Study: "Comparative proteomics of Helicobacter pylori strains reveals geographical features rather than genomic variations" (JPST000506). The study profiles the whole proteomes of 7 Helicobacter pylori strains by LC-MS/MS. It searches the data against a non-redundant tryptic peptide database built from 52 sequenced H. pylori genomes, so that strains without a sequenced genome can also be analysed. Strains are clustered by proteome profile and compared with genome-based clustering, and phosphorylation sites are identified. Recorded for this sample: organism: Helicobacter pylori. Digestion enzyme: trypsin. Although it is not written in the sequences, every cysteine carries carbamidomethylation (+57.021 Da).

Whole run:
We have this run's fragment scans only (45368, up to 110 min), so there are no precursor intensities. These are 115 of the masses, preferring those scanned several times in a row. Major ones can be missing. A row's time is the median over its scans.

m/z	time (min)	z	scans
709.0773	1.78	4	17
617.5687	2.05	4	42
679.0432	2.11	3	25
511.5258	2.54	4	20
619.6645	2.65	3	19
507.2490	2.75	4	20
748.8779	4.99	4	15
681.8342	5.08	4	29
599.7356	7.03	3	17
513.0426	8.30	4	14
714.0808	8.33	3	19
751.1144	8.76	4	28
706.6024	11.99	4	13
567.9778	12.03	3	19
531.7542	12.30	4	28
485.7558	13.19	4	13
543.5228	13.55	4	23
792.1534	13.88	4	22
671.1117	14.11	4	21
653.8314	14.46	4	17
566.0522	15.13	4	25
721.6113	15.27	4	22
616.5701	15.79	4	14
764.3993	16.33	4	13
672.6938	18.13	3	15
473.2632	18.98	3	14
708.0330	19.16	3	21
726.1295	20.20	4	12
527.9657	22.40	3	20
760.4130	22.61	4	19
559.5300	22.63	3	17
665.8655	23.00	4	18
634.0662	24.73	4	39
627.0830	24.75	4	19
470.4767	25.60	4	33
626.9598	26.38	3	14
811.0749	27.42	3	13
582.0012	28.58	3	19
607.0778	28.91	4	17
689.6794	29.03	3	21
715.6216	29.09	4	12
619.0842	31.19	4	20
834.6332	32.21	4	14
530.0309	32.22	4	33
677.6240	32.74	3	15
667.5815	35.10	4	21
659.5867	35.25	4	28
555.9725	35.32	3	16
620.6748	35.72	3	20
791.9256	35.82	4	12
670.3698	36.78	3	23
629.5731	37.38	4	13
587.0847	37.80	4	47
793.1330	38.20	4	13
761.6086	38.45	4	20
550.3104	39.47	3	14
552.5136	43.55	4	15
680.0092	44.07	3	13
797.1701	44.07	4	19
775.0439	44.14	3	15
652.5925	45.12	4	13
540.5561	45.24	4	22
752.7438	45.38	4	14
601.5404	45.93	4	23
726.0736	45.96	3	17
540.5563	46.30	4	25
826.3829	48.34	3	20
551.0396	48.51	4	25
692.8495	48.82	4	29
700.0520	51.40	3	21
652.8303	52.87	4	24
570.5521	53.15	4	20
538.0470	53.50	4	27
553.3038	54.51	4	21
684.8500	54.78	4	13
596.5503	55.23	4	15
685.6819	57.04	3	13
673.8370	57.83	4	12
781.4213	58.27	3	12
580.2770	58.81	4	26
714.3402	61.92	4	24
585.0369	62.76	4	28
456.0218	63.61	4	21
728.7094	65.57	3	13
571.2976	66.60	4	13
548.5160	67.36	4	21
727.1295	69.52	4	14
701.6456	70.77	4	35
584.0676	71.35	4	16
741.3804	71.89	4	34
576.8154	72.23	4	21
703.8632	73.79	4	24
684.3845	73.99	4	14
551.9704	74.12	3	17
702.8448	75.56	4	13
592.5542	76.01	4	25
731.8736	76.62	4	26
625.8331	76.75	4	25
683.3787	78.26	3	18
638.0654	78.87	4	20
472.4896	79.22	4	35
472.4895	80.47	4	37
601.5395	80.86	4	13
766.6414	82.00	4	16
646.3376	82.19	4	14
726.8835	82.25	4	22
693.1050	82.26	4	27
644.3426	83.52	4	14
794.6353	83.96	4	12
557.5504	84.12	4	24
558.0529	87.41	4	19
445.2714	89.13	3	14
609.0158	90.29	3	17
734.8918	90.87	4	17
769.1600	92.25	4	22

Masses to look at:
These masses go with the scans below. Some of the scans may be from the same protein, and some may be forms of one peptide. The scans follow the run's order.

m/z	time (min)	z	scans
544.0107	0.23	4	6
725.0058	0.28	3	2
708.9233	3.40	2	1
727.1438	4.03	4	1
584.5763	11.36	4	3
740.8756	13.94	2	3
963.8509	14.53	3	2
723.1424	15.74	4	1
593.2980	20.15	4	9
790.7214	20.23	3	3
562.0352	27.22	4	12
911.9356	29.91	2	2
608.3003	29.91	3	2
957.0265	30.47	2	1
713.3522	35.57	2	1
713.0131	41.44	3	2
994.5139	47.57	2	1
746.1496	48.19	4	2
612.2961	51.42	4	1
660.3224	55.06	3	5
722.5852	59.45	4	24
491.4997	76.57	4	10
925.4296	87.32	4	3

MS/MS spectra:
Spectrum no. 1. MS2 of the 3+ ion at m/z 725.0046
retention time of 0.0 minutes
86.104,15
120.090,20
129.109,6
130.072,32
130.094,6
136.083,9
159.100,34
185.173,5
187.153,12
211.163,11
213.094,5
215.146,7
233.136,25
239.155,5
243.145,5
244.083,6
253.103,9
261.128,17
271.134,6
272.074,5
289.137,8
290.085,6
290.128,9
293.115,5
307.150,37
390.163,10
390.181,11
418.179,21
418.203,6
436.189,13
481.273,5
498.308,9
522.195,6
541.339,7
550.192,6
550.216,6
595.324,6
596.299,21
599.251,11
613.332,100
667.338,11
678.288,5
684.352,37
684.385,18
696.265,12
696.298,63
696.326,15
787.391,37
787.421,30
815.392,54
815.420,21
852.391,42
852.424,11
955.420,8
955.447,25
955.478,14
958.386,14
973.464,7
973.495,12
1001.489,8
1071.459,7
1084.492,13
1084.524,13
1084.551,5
Peaks accounted for: {"307.150": "y2 +CK", "436.189": "y3 +E", "599.251": "y4 +Y", "696.298": "y5 +P", "958.386": "y7 +FD", "1071.459": "y8 +L", "498.308": "b4", "613.332": "b5 +D", "684.352": "b6 +A", "815.420": "b7 +M", "1001.489": "b8 +W", "289.137": "y2-H2O", "290.128": "y2-NH3", "418.179": "y3-H2O", "678.288": "y5-H2O", "239.155": "b2-NH3", "481.273": "b4-NH3", "595.324": "b5-H2O", "596.299": "b5-NH3", "667.338": "b6-NH3", "1084.524": "b9-H2O", "129.109": "a1", "787.421": "a7", "973.495": "a8", "261.128": "int(PY)", "272.074": "int(EC-H2O)", "290.085": "int(EC)", "293.115": "int(YE)", "390.163": "int(PYE)", "550.192": "int(PYEC)"}
Peptide: RVLEDAMWTLFDPYECK, probability 99%

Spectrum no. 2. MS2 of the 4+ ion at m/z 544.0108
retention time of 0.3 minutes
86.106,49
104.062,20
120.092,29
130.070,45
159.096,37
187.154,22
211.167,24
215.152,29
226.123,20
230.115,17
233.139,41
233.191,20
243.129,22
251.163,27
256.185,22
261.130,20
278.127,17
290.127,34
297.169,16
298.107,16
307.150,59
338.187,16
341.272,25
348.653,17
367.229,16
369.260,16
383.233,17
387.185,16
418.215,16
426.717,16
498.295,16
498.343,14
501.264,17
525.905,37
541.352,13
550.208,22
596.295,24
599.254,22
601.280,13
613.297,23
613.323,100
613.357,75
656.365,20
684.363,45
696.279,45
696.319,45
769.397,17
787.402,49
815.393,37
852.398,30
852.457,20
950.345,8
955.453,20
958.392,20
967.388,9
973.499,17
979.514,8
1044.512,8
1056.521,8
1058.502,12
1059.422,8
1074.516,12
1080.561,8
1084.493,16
Same neutral mass as scan 1, in a different charge state and at about the same time. The peaks in common include scan 1's b4, b5, b6, y2, y4 and y7.
Peaks accounted for: {"307.150": "y2 +CK", "599.254": "y4 +YE", "696.319": "y5 +P", "348.653": "y5 2+", "958.392": "y7 +FD", "256.185": "b2 +RV", "369.260": "b3 +L", "498.295": "b4 +E", "613.323": "b5 +D", "684.363": "b6 +A", "815.393": "b7 +M", "501.264": "b8 2+ +W", "290.127": "y2-NH3", "596.295": "b5-NH3", "1084.493": "b9-H2O", "341.272": "a3", "656.365": "a6", "787.402": "a7"}
Peptide: RVLEDAMWTLFDPYECK, probability 99%

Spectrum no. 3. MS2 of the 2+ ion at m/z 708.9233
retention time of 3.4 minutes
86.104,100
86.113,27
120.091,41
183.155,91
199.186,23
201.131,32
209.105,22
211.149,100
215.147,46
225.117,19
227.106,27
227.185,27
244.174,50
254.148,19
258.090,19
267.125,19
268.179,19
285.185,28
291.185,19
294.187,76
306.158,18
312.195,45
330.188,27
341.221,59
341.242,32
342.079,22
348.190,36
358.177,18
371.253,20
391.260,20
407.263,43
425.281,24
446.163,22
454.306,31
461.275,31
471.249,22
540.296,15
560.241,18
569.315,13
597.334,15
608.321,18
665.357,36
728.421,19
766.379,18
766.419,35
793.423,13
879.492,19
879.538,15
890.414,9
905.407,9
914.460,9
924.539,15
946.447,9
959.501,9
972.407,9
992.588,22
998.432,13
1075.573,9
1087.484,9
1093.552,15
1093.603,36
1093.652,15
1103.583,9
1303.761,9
Peaks accounted for: {"348.190": "y4", "461.275": "y5 +L", "608.321": "y6 +F", "665.357": "y7 +G", "766.419": "y8 +T", "879.492": "y9 +I", "992.588": "y10 +L", "1093.603": "y11 +T", "1303.761": "y13 +PI", "211.149": "b2 +IP", "425.281": "b4 +IT", "330.188": "y4-H2O", "1075.573": "y11-H2O", "407.263": "b4-H2O", "183.155": "a2", "294.187": "int(PIT-H2O)", "312.195": "int(PIT)"}
Peptide: IPITLITGFLGSGK, probability 99%

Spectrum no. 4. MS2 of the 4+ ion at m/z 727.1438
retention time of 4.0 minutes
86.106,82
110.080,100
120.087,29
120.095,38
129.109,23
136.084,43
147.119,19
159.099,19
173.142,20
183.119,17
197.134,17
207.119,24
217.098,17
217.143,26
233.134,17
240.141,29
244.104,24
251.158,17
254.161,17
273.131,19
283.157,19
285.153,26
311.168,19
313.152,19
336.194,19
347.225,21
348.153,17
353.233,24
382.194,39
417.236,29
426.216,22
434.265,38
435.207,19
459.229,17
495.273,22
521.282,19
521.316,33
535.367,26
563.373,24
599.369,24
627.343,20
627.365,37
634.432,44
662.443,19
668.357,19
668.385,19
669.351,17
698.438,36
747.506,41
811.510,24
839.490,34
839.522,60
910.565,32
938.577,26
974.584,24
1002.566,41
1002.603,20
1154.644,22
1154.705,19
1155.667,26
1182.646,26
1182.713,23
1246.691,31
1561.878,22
Peaks accounted for: {"347.225": "y3 +SIK", "434.265": "y4 +S", "521.282": "y5 +S", "668.357": "y6 +F", "627.343": "y12 2+", "417.236": "b3 +M(+15.99)LR", "627.365": "b5 +PL", "839.522": "b7 +VI", "1002.566": "b8 +Y", "1246.691": "b10 +PF", "353.233": "b3-CH4SO", "563.373": "b5-CH4SO", "938.577": "b8-CH4SO", "1182.713": "b10-CH4SO", "233.134": "a2", "599.369": "a5", "811.510": "a7", "974.584": "a8", "669.351": "y6 isotope"}
Peptide: M(+15.99)LRPLVIYPFHLGVTEAGNLFSSSIK, probability 90%

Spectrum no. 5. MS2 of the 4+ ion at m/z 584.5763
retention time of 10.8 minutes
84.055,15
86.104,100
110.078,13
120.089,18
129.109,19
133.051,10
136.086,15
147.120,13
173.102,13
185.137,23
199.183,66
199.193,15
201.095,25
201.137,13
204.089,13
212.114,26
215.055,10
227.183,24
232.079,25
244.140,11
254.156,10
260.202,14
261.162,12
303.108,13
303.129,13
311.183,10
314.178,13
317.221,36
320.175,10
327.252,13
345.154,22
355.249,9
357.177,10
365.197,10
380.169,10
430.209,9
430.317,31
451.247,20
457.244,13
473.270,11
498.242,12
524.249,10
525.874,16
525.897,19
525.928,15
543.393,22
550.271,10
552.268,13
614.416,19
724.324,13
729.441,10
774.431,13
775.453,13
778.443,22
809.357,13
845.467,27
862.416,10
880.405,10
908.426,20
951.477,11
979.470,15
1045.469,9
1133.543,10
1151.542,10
Peaks accounted for: {"147.120": "y1 +K", "260.202": "y2 +L", "317.221": "y3 +G", "430.317": "y4 +L", "543.393": "y5 +L", "614.416": "y6 +A", "774.431": "y7 +C", "845.467": "y8 +A", "227.183": "b2 +II", "199.183": "a2", "314.178": "int(IAE)", "365.197": "int(HGVA)", "380.169": "int(GQHG)"}
Peptide: IIAETGAGQHGVATAIACALLGLK, probability 90%

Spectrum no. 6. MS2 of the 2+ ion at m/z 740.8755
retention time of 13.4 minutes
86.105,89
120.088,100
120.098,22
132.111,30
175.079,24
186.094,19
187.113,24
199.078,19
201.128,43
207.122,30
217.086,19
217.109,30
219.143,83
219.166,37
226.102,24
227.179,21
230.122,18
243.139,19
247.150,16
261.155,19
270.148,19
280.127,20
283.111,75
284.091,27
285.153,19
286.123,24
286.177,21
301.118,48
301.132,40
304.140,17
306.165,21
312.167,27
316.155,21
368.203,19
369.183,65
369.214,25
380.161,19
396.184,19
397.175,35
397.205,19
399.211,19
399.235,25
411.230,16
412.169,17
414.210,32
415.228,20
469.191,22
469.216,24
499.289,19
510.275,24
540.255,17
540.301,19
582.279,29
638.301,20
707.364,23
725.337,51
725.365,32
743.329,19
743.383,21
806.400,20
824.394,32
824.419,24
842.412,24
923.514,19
Peaks accounted for: {"219.143": "y2 +SL", "306.165": "y3 +S", "540.255": "y5 +FS", "186.094": "b2 +QG", "301.118": "b3 +D", "414.210": "b4 +I", "743.383": "b7 +IES", "842.412": "b8 +V", "201.128": "y2-H2O", "283.111": "b3-H2O", "284.091": "b3-NH3", "396.184": "b4-H2O", "397.175": "b4-NH3", "510.275": "b5-NH3", "638.301": "b6-H2O", "725.337": "b7-H2O", "824.419": "b8-H2O", "923.514": "b9-H2O", "286.177": "int(SVV)", "316.155": "int(ESV)", "399.235": "int(GDII)", "415.228": "int(ESVV)"}
Peptide: QGDIIESVVFSSSL, probability 99%

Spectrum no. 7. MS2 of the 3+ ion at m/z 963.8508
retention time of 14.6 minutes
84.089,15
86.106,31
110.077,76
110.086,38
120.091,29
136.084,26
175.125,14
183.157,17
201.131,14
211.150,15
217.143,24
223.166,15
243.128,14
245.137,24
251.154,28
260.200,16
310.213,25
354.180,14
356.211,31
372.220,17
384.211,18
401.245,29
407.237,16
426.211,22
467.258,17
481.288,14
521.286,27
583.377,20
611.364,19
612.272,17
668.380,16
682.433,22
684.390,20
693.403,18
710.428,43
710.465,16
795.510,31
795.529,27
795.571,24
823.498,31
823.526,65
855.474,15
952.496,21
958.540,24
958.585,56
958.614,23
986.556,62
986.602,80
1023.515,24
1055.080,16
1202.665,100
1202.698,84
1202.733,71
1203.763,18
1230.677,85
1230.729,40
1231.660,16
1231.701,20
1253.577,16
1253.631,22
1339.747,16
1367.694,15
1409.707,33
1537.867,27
Peaks accounted for: {"260.200": "y2 +IK", "521.286": "y5 +SSS", "668.380": "y6 +F", "952.496": "y9 +GNL", "1023.515": "y10 +A", "1253.631": "y12 +TE", "1409.707": "y14 +GV", "245.137": "b2 +ML", "401.245": "b3 +R", "611.364": "b5 +PL", "710.428": "b6 +V", "823.526": "b7 +I", "986.602": "b8 +Y", "1230.729": "b10 +PF", "684.390": "b11 2+ +H", "1537.867": "b13 +LG", "1055.080": "b19 2+", "384.211": "b3-NH3", "693.403": "b6-NH3", "217.143": "a2", "583.377": "a5", "795.529": "a7", "958.585": "a8", "1202.733": "a10", "310.213": "int(PLV)", "407.237": "int(HLGV)"}
Peptide: MLRPLVIYPFHLGVTEAGNLFSSSIK, probability 99%

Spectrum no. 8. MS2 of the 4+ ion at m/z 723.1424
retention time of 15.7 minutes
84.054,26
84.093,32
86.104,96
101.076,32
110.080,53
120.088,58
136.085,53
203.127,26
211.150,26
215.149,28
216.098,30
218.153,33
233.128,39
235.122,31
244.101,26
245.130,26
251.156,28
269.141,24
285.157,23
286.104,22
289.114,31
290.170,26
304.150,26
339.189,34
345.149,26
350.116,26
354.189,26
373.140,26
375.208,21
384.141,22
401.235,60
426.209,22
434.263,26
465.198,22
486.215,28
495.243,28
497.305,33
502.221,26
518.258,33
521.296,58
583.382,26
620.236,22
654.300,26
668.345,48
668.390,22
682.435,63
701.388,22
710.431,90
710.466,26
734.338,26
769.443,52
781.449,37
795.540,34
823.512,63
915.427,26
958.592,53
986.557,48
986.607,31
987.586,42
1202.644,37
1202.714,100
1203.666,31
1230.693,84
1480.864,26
The same neutral mass as scan 7, in a different charge state. Recurring here: that scan's b2, b3, b6, b7, b8 and y5.
Peaks accounted for: {"434.263": "y4", "521.296": "y5 +S", "668.345": "y6 +F", "781.449": "y7 +L", "245.130": "b2 +ML", "401.235": "b3 +R", "710.431": "b6 +PLV", "823.512": "b7 +I", "986.607": "b8 +Y", "1230.693": "b10 +PF", "1480.864": "b12 +HL", "769.443": "b13 2+ +G", "795.540": "a7", "958.592": "a8", "1202.714": "a10", "285.157": "int(GNL)", "375.208": "int(NLF)"}
Peptide: MLRPLVIYPFHLGVTEAGNLFSSSIK, probability 90%

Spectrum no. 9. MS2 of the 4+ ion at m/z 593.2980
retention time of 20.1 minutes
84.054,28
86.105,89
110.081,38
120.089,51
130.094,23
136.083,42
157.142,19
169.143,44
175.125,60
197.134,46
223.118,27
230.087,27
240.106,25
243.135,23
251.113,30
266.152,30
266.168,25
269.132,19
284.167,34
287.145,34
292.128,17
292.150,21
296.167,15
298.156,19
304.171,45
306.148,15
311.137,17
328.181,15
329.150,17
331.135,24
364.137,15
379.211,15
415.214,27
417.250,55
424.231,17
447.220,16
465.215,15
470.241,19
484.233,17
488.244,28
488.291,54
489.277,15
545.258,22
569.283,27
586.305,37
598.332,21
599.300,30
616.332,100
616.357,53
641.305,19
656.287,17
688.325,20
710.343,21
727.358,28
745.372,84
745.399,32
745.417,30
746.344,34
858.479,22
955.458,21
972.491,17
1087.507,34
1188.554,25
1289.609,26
Peaks accounted for: {"175.125": "y1 +R", "304.171": "y2 +E", "417.250": "y3 +I", "488.291": "y4 +A", "616.332": "y5 +Q", "745.372": "y6 +E", "858.479": "y7 +I", "972.491": "y8 +N", "1087.507": "y9 +D", "1188.554": "y10 +T", "1289.609": "y11 +T", "287.145": "y2-NH3", "598.332": "y5-H2O", "599.300": "y5-NH3", "727.358": "y6-H2O", "955.458": "y8-NH3", "586.305": "y10-NH3 2+", "364.137": "b3-H2O", "292.128": "int(SFG)", "488.244": "int(PVSFG)"}
Peptide: YSMPVSFGVLTTDNIEQAIER, probability 99%

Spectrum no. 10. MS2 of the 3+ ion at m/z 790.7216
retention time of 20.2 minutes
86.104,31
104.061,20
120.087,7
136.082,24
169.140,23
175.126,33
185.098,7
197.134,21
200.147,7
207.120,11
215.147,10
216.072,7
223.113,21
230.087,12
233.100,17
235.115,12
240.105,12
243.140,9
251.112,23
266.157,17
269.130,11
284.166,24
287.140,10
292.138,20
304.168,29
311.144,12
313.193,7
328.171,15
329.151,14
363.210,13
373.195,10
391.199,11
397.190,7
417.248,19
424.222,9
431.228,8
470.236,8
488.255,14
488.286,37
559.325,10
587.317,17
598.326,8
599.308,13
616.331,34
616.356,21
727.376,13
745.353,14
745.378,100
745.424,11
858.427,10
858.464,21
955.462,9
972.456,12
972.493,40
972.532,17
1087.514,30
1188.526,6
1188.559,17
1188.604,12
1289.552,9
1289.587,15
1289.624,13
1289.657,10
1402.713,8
Same neutral mass as scan 9, in a different charge state and at about the same time. The peaks in common include scan 9's y3, y4, y5, y6, y7, y8, y9 and y11.
Peaks accounted for: {"175.126": "y1 +R", "304.168": "y2 +E", "417.248": "y3 +I", "488.286": "y4 +A", "616.331": "y5 +Q", "745.378": "y6 +E", "373.195": "y6 2+", "858.464": "y7 +I", "972.493": "y8 +N", "1087.514": "y9 +D", "1188.604": "y10 +T", "1289.624": "y11 +T", "1402.713": "y12 +L", "251.112": "b2 +YS", "287.140": "y2-NH3", "598.326": "y5-H2O", "599.308": "y5-NH3", "727.376": "y6-H2O", "955.462": "y8-NH3", "233.100": "b2-H2O", "223.113": "a2", "328.171": "int(MPV)", "329.151": "int(EQA)", "391.199": "int(VSFG)", "431.228": "int(PVSF)", "488.255": "int(PVSFG)", "587.317": "int(PVSFGV)"}
Peptide: YSMPVSFGVLTTDNIEQAIER, probability 99%

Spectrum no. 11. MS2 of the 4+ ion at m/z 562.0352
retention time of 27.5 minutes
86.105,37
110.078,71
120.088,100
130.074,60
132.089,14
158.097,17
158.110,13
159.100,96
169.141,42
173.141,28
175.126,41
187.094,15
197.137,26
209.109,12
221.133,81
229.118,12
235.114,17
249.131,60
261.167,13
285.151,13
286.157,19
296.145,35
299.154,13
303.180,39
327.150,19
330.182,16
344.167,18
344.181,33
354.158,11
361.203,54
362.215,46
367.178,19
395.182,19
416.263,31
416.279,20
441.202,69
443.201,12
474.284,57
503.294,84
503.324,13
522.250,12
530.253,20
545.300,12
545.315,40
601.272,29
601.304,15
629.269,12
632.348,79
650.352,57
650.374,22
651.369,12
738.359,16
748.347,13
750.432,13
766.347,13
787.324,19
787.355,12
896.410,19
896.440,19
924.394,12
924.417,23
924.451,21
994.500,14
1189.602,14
Peaks accounted for: {"361.203": "y2 +WR", "474.284": "y3 +L", "545.315": "y4 +A", "632.348": "y5 +S", "296.145": "b3 +TGH", "367.178": "b4 +A", "530.253": "b5 +Y", "601.272": "b6 +A", "787.355": "b7 +W", "924.417": "b8 +H", "158.097": "y1-NH3", "344.167": "y2-NH3", "896.410": "a8", "395.182": "int(AWH)", "443.201": "int(HAYA)"}
Peptide: TGHAYAWHFLVSGWSALWR, probability 99%

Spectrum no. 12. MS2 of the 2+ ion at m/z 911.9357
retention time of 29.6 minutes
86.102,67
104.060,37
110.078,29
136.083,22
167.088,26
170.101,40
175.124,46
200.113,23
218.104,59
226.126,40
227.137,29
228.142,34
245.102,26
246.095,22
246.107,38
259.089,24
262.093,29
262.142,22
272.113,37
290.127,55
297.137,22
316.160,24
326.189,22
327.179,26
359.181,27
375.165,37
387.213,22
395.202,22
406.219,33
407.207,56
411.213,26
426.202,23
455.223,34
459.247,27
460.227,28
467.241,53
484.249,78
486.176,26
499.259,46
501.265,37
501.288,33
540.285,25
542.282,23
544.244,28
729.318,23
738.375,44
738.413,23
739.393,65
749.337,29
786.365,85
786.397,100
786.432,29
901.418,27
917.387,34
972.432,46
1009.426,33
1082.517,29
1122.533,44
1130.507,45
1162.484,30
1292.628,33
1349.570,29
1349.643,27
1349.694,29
Peaks accounted for: {"175.124": "y1 +R", "407.207": "y3 +TM", "749.337": "y7", "1009.426": "y9 +ME", "1122.533": "y10 +L", "1292.628": "y12 +GL", "1349.643": "y13 +G", "290.127": "b3 +SAM", "272.113": "b3-H2O"}
Peptide: SAMALGGLLMEGIGDTMR, probability 90%

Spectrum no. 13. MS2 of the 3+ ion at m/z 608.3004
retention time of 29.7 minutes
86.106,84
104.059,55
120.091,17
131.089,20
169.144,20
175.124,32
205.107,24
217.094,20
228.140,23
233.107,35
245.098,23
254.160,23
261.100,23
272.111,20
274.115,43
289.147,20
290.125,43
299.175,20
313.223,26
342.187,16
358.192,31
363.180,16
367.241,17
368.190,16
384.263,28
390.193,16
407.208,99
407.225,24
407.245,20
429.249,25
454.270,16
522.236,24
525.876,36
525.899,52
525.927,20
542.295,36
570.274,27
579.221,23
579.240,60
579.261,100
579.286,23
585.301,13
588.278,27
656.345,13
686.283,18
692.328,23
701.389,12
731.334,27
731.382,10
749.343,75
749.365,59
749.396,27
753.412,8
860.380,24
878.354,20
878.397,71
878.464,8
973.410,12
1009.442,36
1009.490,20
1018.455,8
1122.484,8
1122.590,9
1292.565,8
Same neutral mass as scan 12, at another charge and at about the same time. The peaks in common include scan 12's b3, y1, y3 and y9.
Peaks accounted for: {"175.124": "y1 +R", "407.208": "y3 +TM", "522.236": "y4 +D", "579.261": "y5 +G", "692.328": "y6 +I", "749.365": "y7 +G", "878.397": "y8 +E", "1009.442": "y9 +M", "1122.484": "y10 +L", "579.286": "y17 3+", "290.125": "b3 +SAM", "588.278": "b7", "701.389": "b8 +L", "390.193": "y3-NH3", "731.334": "y7-H2O", "860.380": "y8-H2O", "272.111": "b3-H2O", "570.274": "b7-H2O", "228.140": "int(LGG)", "299.175": "int(ALGG)"}
Peptide: SAMALGGLLMEGIGDTMR, probability 99%

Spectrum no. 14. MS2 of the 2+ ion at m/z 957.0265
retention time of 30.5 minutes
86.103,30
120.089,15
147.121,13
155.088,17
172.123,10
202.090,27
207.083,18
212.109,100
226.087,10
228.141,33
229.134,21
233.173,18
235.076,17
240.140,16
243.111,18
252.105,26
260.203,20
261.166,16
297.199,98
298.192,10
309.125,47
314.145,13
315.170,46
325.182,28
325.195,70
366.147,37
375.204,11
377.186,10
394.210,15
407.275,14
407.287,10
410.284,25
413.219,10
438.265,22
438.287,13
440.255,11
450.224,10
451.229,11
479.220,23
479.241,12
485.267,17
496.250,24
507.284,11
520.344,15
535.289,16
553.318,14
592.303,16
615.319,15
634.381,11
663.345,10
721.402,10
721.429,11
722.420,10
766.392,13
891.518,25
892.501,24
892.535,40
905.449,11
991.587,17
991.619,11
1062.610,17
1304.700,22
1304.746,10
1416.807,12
Peaks accounted for: {"260.203": "y2 +IK", "407.275": "y3 +F", "520.344": "y4 +L", "722.420": "y6 +SN(+0.98)", "892.501": "y8 +GL", "991.587": "y9 +V", "1062.610": "y10 +A", "1304.700": "y12 +NQ", "496.250": "b6", "252.105": "b3-NH3", "309.125": "b4-NH3", "366.147": "b5-NH3", "479.220": "b6-NH3", "592.303": "b7-NH3", "905.449": "b10-NH3", "314.145": "int(NQA)", "325.182": "int(PGGL)", "413.219": "int(NQAV)", "438.265": "int(PGGLL)"}
Peptide: GNPGGLLNQAVGLSN(+0.98)LFIK, probability 55% or other, probability 45%

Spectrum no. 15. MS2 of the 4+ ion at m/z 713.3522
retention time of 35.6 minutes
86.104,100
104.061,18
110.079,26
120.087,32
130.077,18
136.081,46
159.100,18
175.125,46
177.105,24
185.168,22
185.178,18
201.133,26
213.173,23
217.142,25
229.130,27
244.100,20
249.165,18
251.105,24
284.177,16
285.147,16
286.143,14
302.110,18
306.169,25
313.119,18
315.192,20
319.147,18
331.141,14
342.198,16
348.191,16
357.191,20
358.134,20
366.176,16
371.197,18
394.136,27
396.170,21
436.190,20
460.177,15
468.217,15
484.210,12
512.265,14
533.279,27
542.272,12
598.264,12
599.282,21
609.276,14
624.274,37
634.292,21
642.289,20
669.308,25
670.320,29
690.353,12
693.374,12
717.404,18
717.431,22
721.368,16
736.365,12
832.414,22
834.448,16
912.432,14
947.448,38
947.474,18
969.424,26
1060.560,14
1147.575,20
Peaks accounted for: {"175.125": "y1 +R", "306.169": "y2 +M", "533.279": "y4 +NL", "717.404": "y6 +AI", "832.414": "y7 +D", "947.474": "y8 +D", "1060.560": "y9 +I", "1147.575": "y10 +S", "244.100": "b3 +AGD", "358.134": "b4 +N", "947.448": "y17-NH3 2+", "348.191": "b7-NH3 2+"}
Peptide: AGDNILKINN(+0.98)ESTLSMSIDDAINLMR isolated at M+1, probability 30% or AGDNILKIN(+0.98)NESTLSMSIDDAINLMR isolated at M+1, probability 25% or AGDNILKINNESTLSMSIDDAINLMR isolated at M+2, probability 25% or other, probability 20%
A deamidated peptide is hard to tell from a heavier isotope of the unmodified one.

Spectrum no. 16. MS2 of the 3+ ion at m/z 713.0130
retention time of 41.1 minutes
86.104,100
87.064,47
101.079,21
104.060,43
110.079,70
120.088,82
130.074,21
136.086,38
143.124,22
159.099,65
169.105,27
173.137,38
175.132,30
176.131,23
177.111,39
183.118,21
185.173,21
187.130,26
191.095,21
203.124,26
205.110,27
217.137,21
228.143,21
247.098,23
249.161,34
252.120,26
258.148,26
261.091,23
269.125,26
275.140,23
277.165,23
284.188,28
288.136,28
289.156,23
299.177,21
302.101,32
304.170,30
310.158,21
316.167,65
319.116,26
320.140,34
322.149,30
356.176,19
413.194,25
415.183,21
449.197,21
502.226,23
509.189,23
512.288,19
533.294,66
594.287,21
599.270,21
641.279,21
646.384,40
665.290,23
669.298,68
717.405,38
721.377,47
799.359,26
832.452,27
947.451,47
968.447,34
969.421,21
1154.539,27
Peaks accounted for: {"533.294": "y4", "646.384": "y5 +I", "717.405": "y6 +A", "832.452": "y7 +D", "947.451": "y8 +D", "228.143": "b2 +IN", "641.279": "b6-H2O"}
Peptide: INNESTLSMSIDDAINLMR, probability 90%

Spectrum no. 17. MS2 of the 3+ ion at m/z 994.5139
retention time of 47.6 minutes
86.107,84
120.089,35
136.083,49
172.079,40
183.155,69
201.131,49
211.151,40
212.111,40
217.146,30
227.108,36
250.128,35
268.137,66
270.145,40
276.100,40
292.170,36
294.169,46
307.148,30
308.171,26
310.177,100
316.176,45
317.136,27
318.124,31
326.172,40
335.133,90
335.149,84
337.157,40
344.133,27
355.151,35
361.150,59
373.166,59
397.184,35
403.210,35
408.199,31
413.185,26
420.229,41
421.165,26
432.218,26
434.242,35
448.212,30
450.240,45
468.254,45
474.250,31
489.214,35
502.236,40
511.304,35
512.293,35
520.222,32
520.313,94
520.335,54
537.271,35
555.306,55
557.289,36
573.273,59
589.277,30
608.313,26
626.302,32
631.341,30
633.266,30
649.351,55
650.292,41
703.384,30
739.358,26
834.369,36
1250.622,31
Peaks accounted for: {"310.177": "y2 +YK", "520.313": "y4 +PI", "649.351": "y5 +E", "1250.622": "y11", "335.133": "b3 +NGY", "448.212": "b4 +L", "650.292": "b6 +MA", "631.341": "y5-H2O", "316.176": "y5-H2O 2+", "317.136": "b3-H2O", "633.266": "b6-NH3", "307.148": "a3", "270.145": "int(APT)", "373.166": "int(PTSS)"}
Peptide: NGYLMAIAPTSSISILVGTTQTIEPIYK, probability 90%

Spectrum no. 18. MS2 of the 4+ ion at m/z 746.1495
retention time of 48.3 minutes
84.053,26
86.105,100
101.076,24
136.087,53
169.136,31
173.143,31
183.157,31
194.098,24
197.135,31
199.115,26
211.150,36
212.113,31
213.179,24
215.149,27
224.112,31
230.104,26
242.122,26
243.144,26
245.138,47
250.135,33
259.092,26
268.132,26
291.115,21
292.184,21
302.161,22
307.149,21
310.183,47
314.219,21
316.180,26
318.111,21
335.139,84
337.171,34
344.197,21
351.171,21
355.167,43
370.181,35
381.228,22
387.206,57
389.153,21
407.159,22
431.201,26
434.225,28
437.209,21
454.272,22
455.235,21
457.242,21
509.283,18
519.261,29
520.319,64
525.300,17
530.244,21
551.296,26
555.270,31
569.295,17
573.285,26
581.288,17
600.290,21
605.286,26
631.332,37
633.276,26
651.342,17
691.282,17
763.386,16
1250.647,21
The same neutral mass as scan 17, in a different charge state. The peaks in common include that scan's b3, y2, y4 and y11.
Peaks accounted for: {"310.183": "y2 +YK", "520.319": "y4 +PI", "1250.647": "y11", "335.139": "b3 +NGY", "763.386": "b7", "631.332": "y5-H2O", "316.180": "y5-H2O 2+", "318.111": "b3-NH3", "431.201": "b4-NH3", "633.276": "b6-NH3", "307.149": "a3", "387.206": "int(MAIA)"}
Peptide: NGYLMAIAPTSSISILVGTTQTIEPIYK, probability 60% or other, probability 40%

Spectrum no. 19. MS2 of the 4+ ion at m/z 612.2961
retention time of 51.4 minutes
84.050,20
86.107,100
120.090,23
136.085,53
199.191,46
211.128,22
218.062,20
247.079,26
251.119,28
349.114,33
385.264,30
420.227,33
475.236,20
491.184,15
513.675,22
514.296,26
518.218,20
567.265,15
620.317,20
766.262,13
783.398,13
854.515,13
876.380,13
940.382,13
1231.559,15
Peaks accounted for: {"420.227": "y4", "620.317": "y6 +SL", "783.398": "y7 +Y", "1231.559": "y11", "876.380": "b8"}
Peptide: ILVCGMSDILLSDMDYSLSSAR, probability 60% or other, probability 40%

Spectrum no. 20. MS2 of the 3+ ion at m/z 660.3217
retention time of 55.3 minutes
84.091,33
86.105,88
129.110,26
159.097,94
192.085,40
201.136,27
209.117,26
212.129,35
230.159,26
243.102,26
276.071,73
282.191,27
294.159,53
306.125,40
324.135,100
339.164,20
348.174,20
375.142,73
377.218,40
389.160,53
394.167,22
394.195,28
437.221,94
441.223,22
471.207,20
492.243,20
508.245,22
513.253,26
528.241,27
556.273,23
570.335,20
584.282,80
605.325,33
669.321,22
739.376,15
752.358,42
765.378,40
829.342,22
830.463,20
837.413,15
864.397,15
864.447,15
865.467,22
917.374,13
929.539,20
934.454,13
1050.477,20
Peaks accounted for: {"294.159": "y2 +M(+15.99)K", "441.223": "y3 +F", "669.321": "y5 +DL", "829.342": "y6 +C", "324.135": "b3 +AHD", "437.221": "b4 +L", "584.282": "b5 +F", "752.358": "b7 +PA", "865.467": "b8 +L", "377.218": "y3-CH4SO", "765.378": "y6-CH4SO", "864.447": "y7-CH4SO", "306.125": "b3-H2O", "375.142": "int(VCD)", "513.253": "int(HDLF)"}
Peptide: AHDLFPALWVCDLFM(+15.99)K, probability 99%

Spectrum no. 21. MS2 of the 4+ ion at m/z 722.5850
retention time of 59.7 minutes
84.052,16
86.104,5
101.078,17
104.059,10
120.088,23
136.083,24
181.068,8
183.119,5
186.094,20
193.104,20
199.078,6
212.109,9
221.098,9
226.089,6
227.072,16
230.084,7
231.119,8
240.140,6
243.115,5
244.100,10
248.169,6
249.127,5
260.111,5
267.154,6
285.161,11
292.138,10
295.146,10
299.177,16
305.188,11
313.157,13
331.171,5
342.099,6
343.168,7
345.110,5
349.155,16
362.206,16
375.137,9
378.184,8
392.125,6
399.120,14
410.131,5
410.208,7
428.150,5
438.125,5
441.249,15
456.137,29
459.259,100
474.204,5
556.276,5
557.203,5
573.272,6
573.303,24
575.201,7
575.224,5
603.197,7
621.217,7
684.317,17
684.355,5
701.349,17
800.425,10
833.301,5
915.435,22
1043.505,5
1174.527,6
Peaks accounted for: none made
Peptide: no reliable match

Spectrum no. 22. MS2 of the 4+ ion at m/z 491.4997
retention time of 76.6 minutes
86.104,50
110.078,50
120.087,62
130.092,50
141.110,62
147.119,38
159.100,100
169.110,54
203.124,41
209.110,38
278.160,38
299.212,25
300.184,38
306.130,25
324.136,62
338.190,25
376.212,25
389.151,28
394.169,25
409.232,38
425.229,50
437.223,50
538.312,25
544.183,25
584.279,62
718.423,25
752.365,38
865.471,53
Against scan 20, this peptide measures about 15.97 Da lighter. Recurring here: scan 20's b3, b4, b5, b7 and b8.
Peaks accounted for: {"147.119": "y1 +K", "278.160": "y2 +M", "425.229": "y3 +F", "538.312": "y4 +L", "209.110": "b2 +AH", "324.136": "b3 +D", "437.223": "b4 +L", "584.279": "b5 +F", "752.365": "b7 +PA", "865.471": "b8 +L", "130.092": "y1-NH3", "306.130": "b3-H2O", "409.232": "a4", "389.151": "int(CDL)"}
Peptide: AHDLFPALWVCDLFMK, probability 99%

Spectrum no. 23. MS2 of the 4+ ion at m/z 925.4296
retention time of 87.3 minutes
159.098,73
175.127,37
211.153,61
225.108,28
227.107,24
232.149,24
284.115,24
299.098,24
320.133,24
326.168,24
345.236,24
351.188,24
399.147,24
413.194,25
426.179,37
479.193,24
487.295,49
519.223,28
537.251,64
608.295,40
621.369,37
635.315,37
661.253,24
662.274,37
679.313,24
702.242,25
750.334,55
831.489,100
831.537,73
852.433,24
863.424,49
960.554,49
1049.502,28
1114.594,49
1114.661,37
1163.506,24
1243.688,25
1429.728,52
Peaks accounted for: {"232.149": "y2 +GR", "345.236": "y3 +L", "621.369": "y5 +LY", "831.489": "y7 +PL", "960.554": "y8 +E", "537.251": "b5", "608.295": "b6 +A", "679.313": "b7 +A", "750.334": "b8 +A", "863.424": "b9 +I", "1049.502": "b10 +W", "1429.728": "y12-CH4SO", "519.223": "b5-H2O", "662.274": "b7-NH3", "399.147": "int(PEGD)", "487.295": "int(PLLY)"}
Peptide: DGLNHAAAIWNPEGDMGDVEIWEM(+15.99)AEPLLYLGR, probability 60% or DGLNHAAAIWNPEGDM(+15.99)GDVEIWEMAEPLLYLGR, probability 25%
The peaks do not settle the modification site.

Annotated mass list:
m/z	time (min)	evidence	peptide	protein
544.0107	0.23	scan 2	RVLEDAMWTLFDPYECK	nrdA
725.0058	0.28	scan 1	RVLEDAMWTLFDPYECK	nrdA
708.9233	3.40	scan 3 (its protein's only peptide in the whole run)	IPITLITGFLGSGK	ATP-binding protein (A0A1A9HB49) (rests on one peptide)
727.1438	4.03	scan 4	M(+15.99)LRPLVIYPFHLGVTEAGNLFSSSIK	ispG
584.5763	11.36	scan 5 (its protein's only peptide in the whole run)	IIAETGAGQHGVATAIACALLGLK	a variant or close relative of trpB (rests on one peptide)
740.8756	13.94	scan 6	QGDIIESVVFSSSL	ppiA
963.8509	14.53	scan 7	MLRPLVIYPFHLGVTEAGNLFSSSIK	ispG
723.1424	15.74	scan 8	MLRPLVIYPFHLGVTEAGNLFSSSIK	ispG
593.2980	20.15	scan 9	YSMPVSFGVLTTDNIEQAIER	ribH
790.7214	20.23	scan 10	YSMPVSFGVLTTDNIEQAIER	ribH
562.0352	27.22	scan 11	TGHAYAWHFLVSGWSALWR	Acetone carboxylase subunit alpha (A0A0B2EK84)
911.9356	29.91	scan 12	SAMALGGLLMEGIGDTMR	ispG
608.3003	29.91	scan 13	SAMALGGLLMEGIGDTMR	ispG
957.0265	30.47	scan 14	GNPGGLLNQAVGLSN(+0.98)LFIK (uncertain)	Peptidase S41 (A0ABD6QXG8), if the peptide is right
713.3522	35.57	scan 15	AGDNILKINN(+0.98)ESTLSMSIDDAINLMR isolated at M+1 (uncertain)	a variant or close relative of Peptidase S41 (A0ABD6QXG8)
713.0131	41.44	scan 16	INNESTLSMSIDDAINLMR	Peptidase S41 (A0ABD6QXG8)
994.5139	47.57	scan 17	NGYLMAIAPTSSISILVGTTQTIEPIYK	nrdA
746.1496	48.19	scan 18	NGYLMAIAPTSSISILVGTTQTIEPIYK (uncertain)	nrdA, if the peptide is right
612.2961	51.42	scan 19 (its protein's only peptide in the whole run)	ILVCGMSDILLSDMDYSLSSAR (uncertain)	Uncharacterized protein (A0A1V3AXA3), if the peptide is right (rests on one peptide)
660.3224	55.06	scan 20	AHDLFPALWVCDLFM(+15.99)K	a variant or close relative of nrdA
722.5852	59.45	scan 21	unknown	-
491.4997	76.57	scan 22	AHDLFPALWVCDLFMK	a variant or close relative of nrdA
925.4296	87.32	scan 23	DGLNHAAAIWNPEGDMGDVEIWEM(+15.99)AEPLLYLGR (site uncertain)	Acetone carboxylase subunit alpha (A0A0B2EK84)

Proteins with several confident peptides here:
- Scans 1, 2, 17, 20 and 22: 3 peptides of Ribonucleoside-diphosphate reductase subunit alpha (nrdA, P55982) or of its close relatives. Scan 18 may belong here too.
- Scans 4, 7, 8, 12 and 13: 2 peptides of 4-hydroxy-3-methylbut-2-en-1-yl diphosphate synthase (flavodoxin) (ispG, O25342). These scans cover residues 188-231 of its 359 residues.
- Scans 11 and 23: 2 peptides of Acetone carboxylase subunit alpha (B0X69_01210, A0A0B2EK84). These scans cover residues 382-400 and 457-489 of its 765 residues.
- Scans 15 and 16: 2 peptides of Peptidase S41 (B0X56_03870, A0ABD6QXG8) or of its close relatives. Scan 14 may belong here too.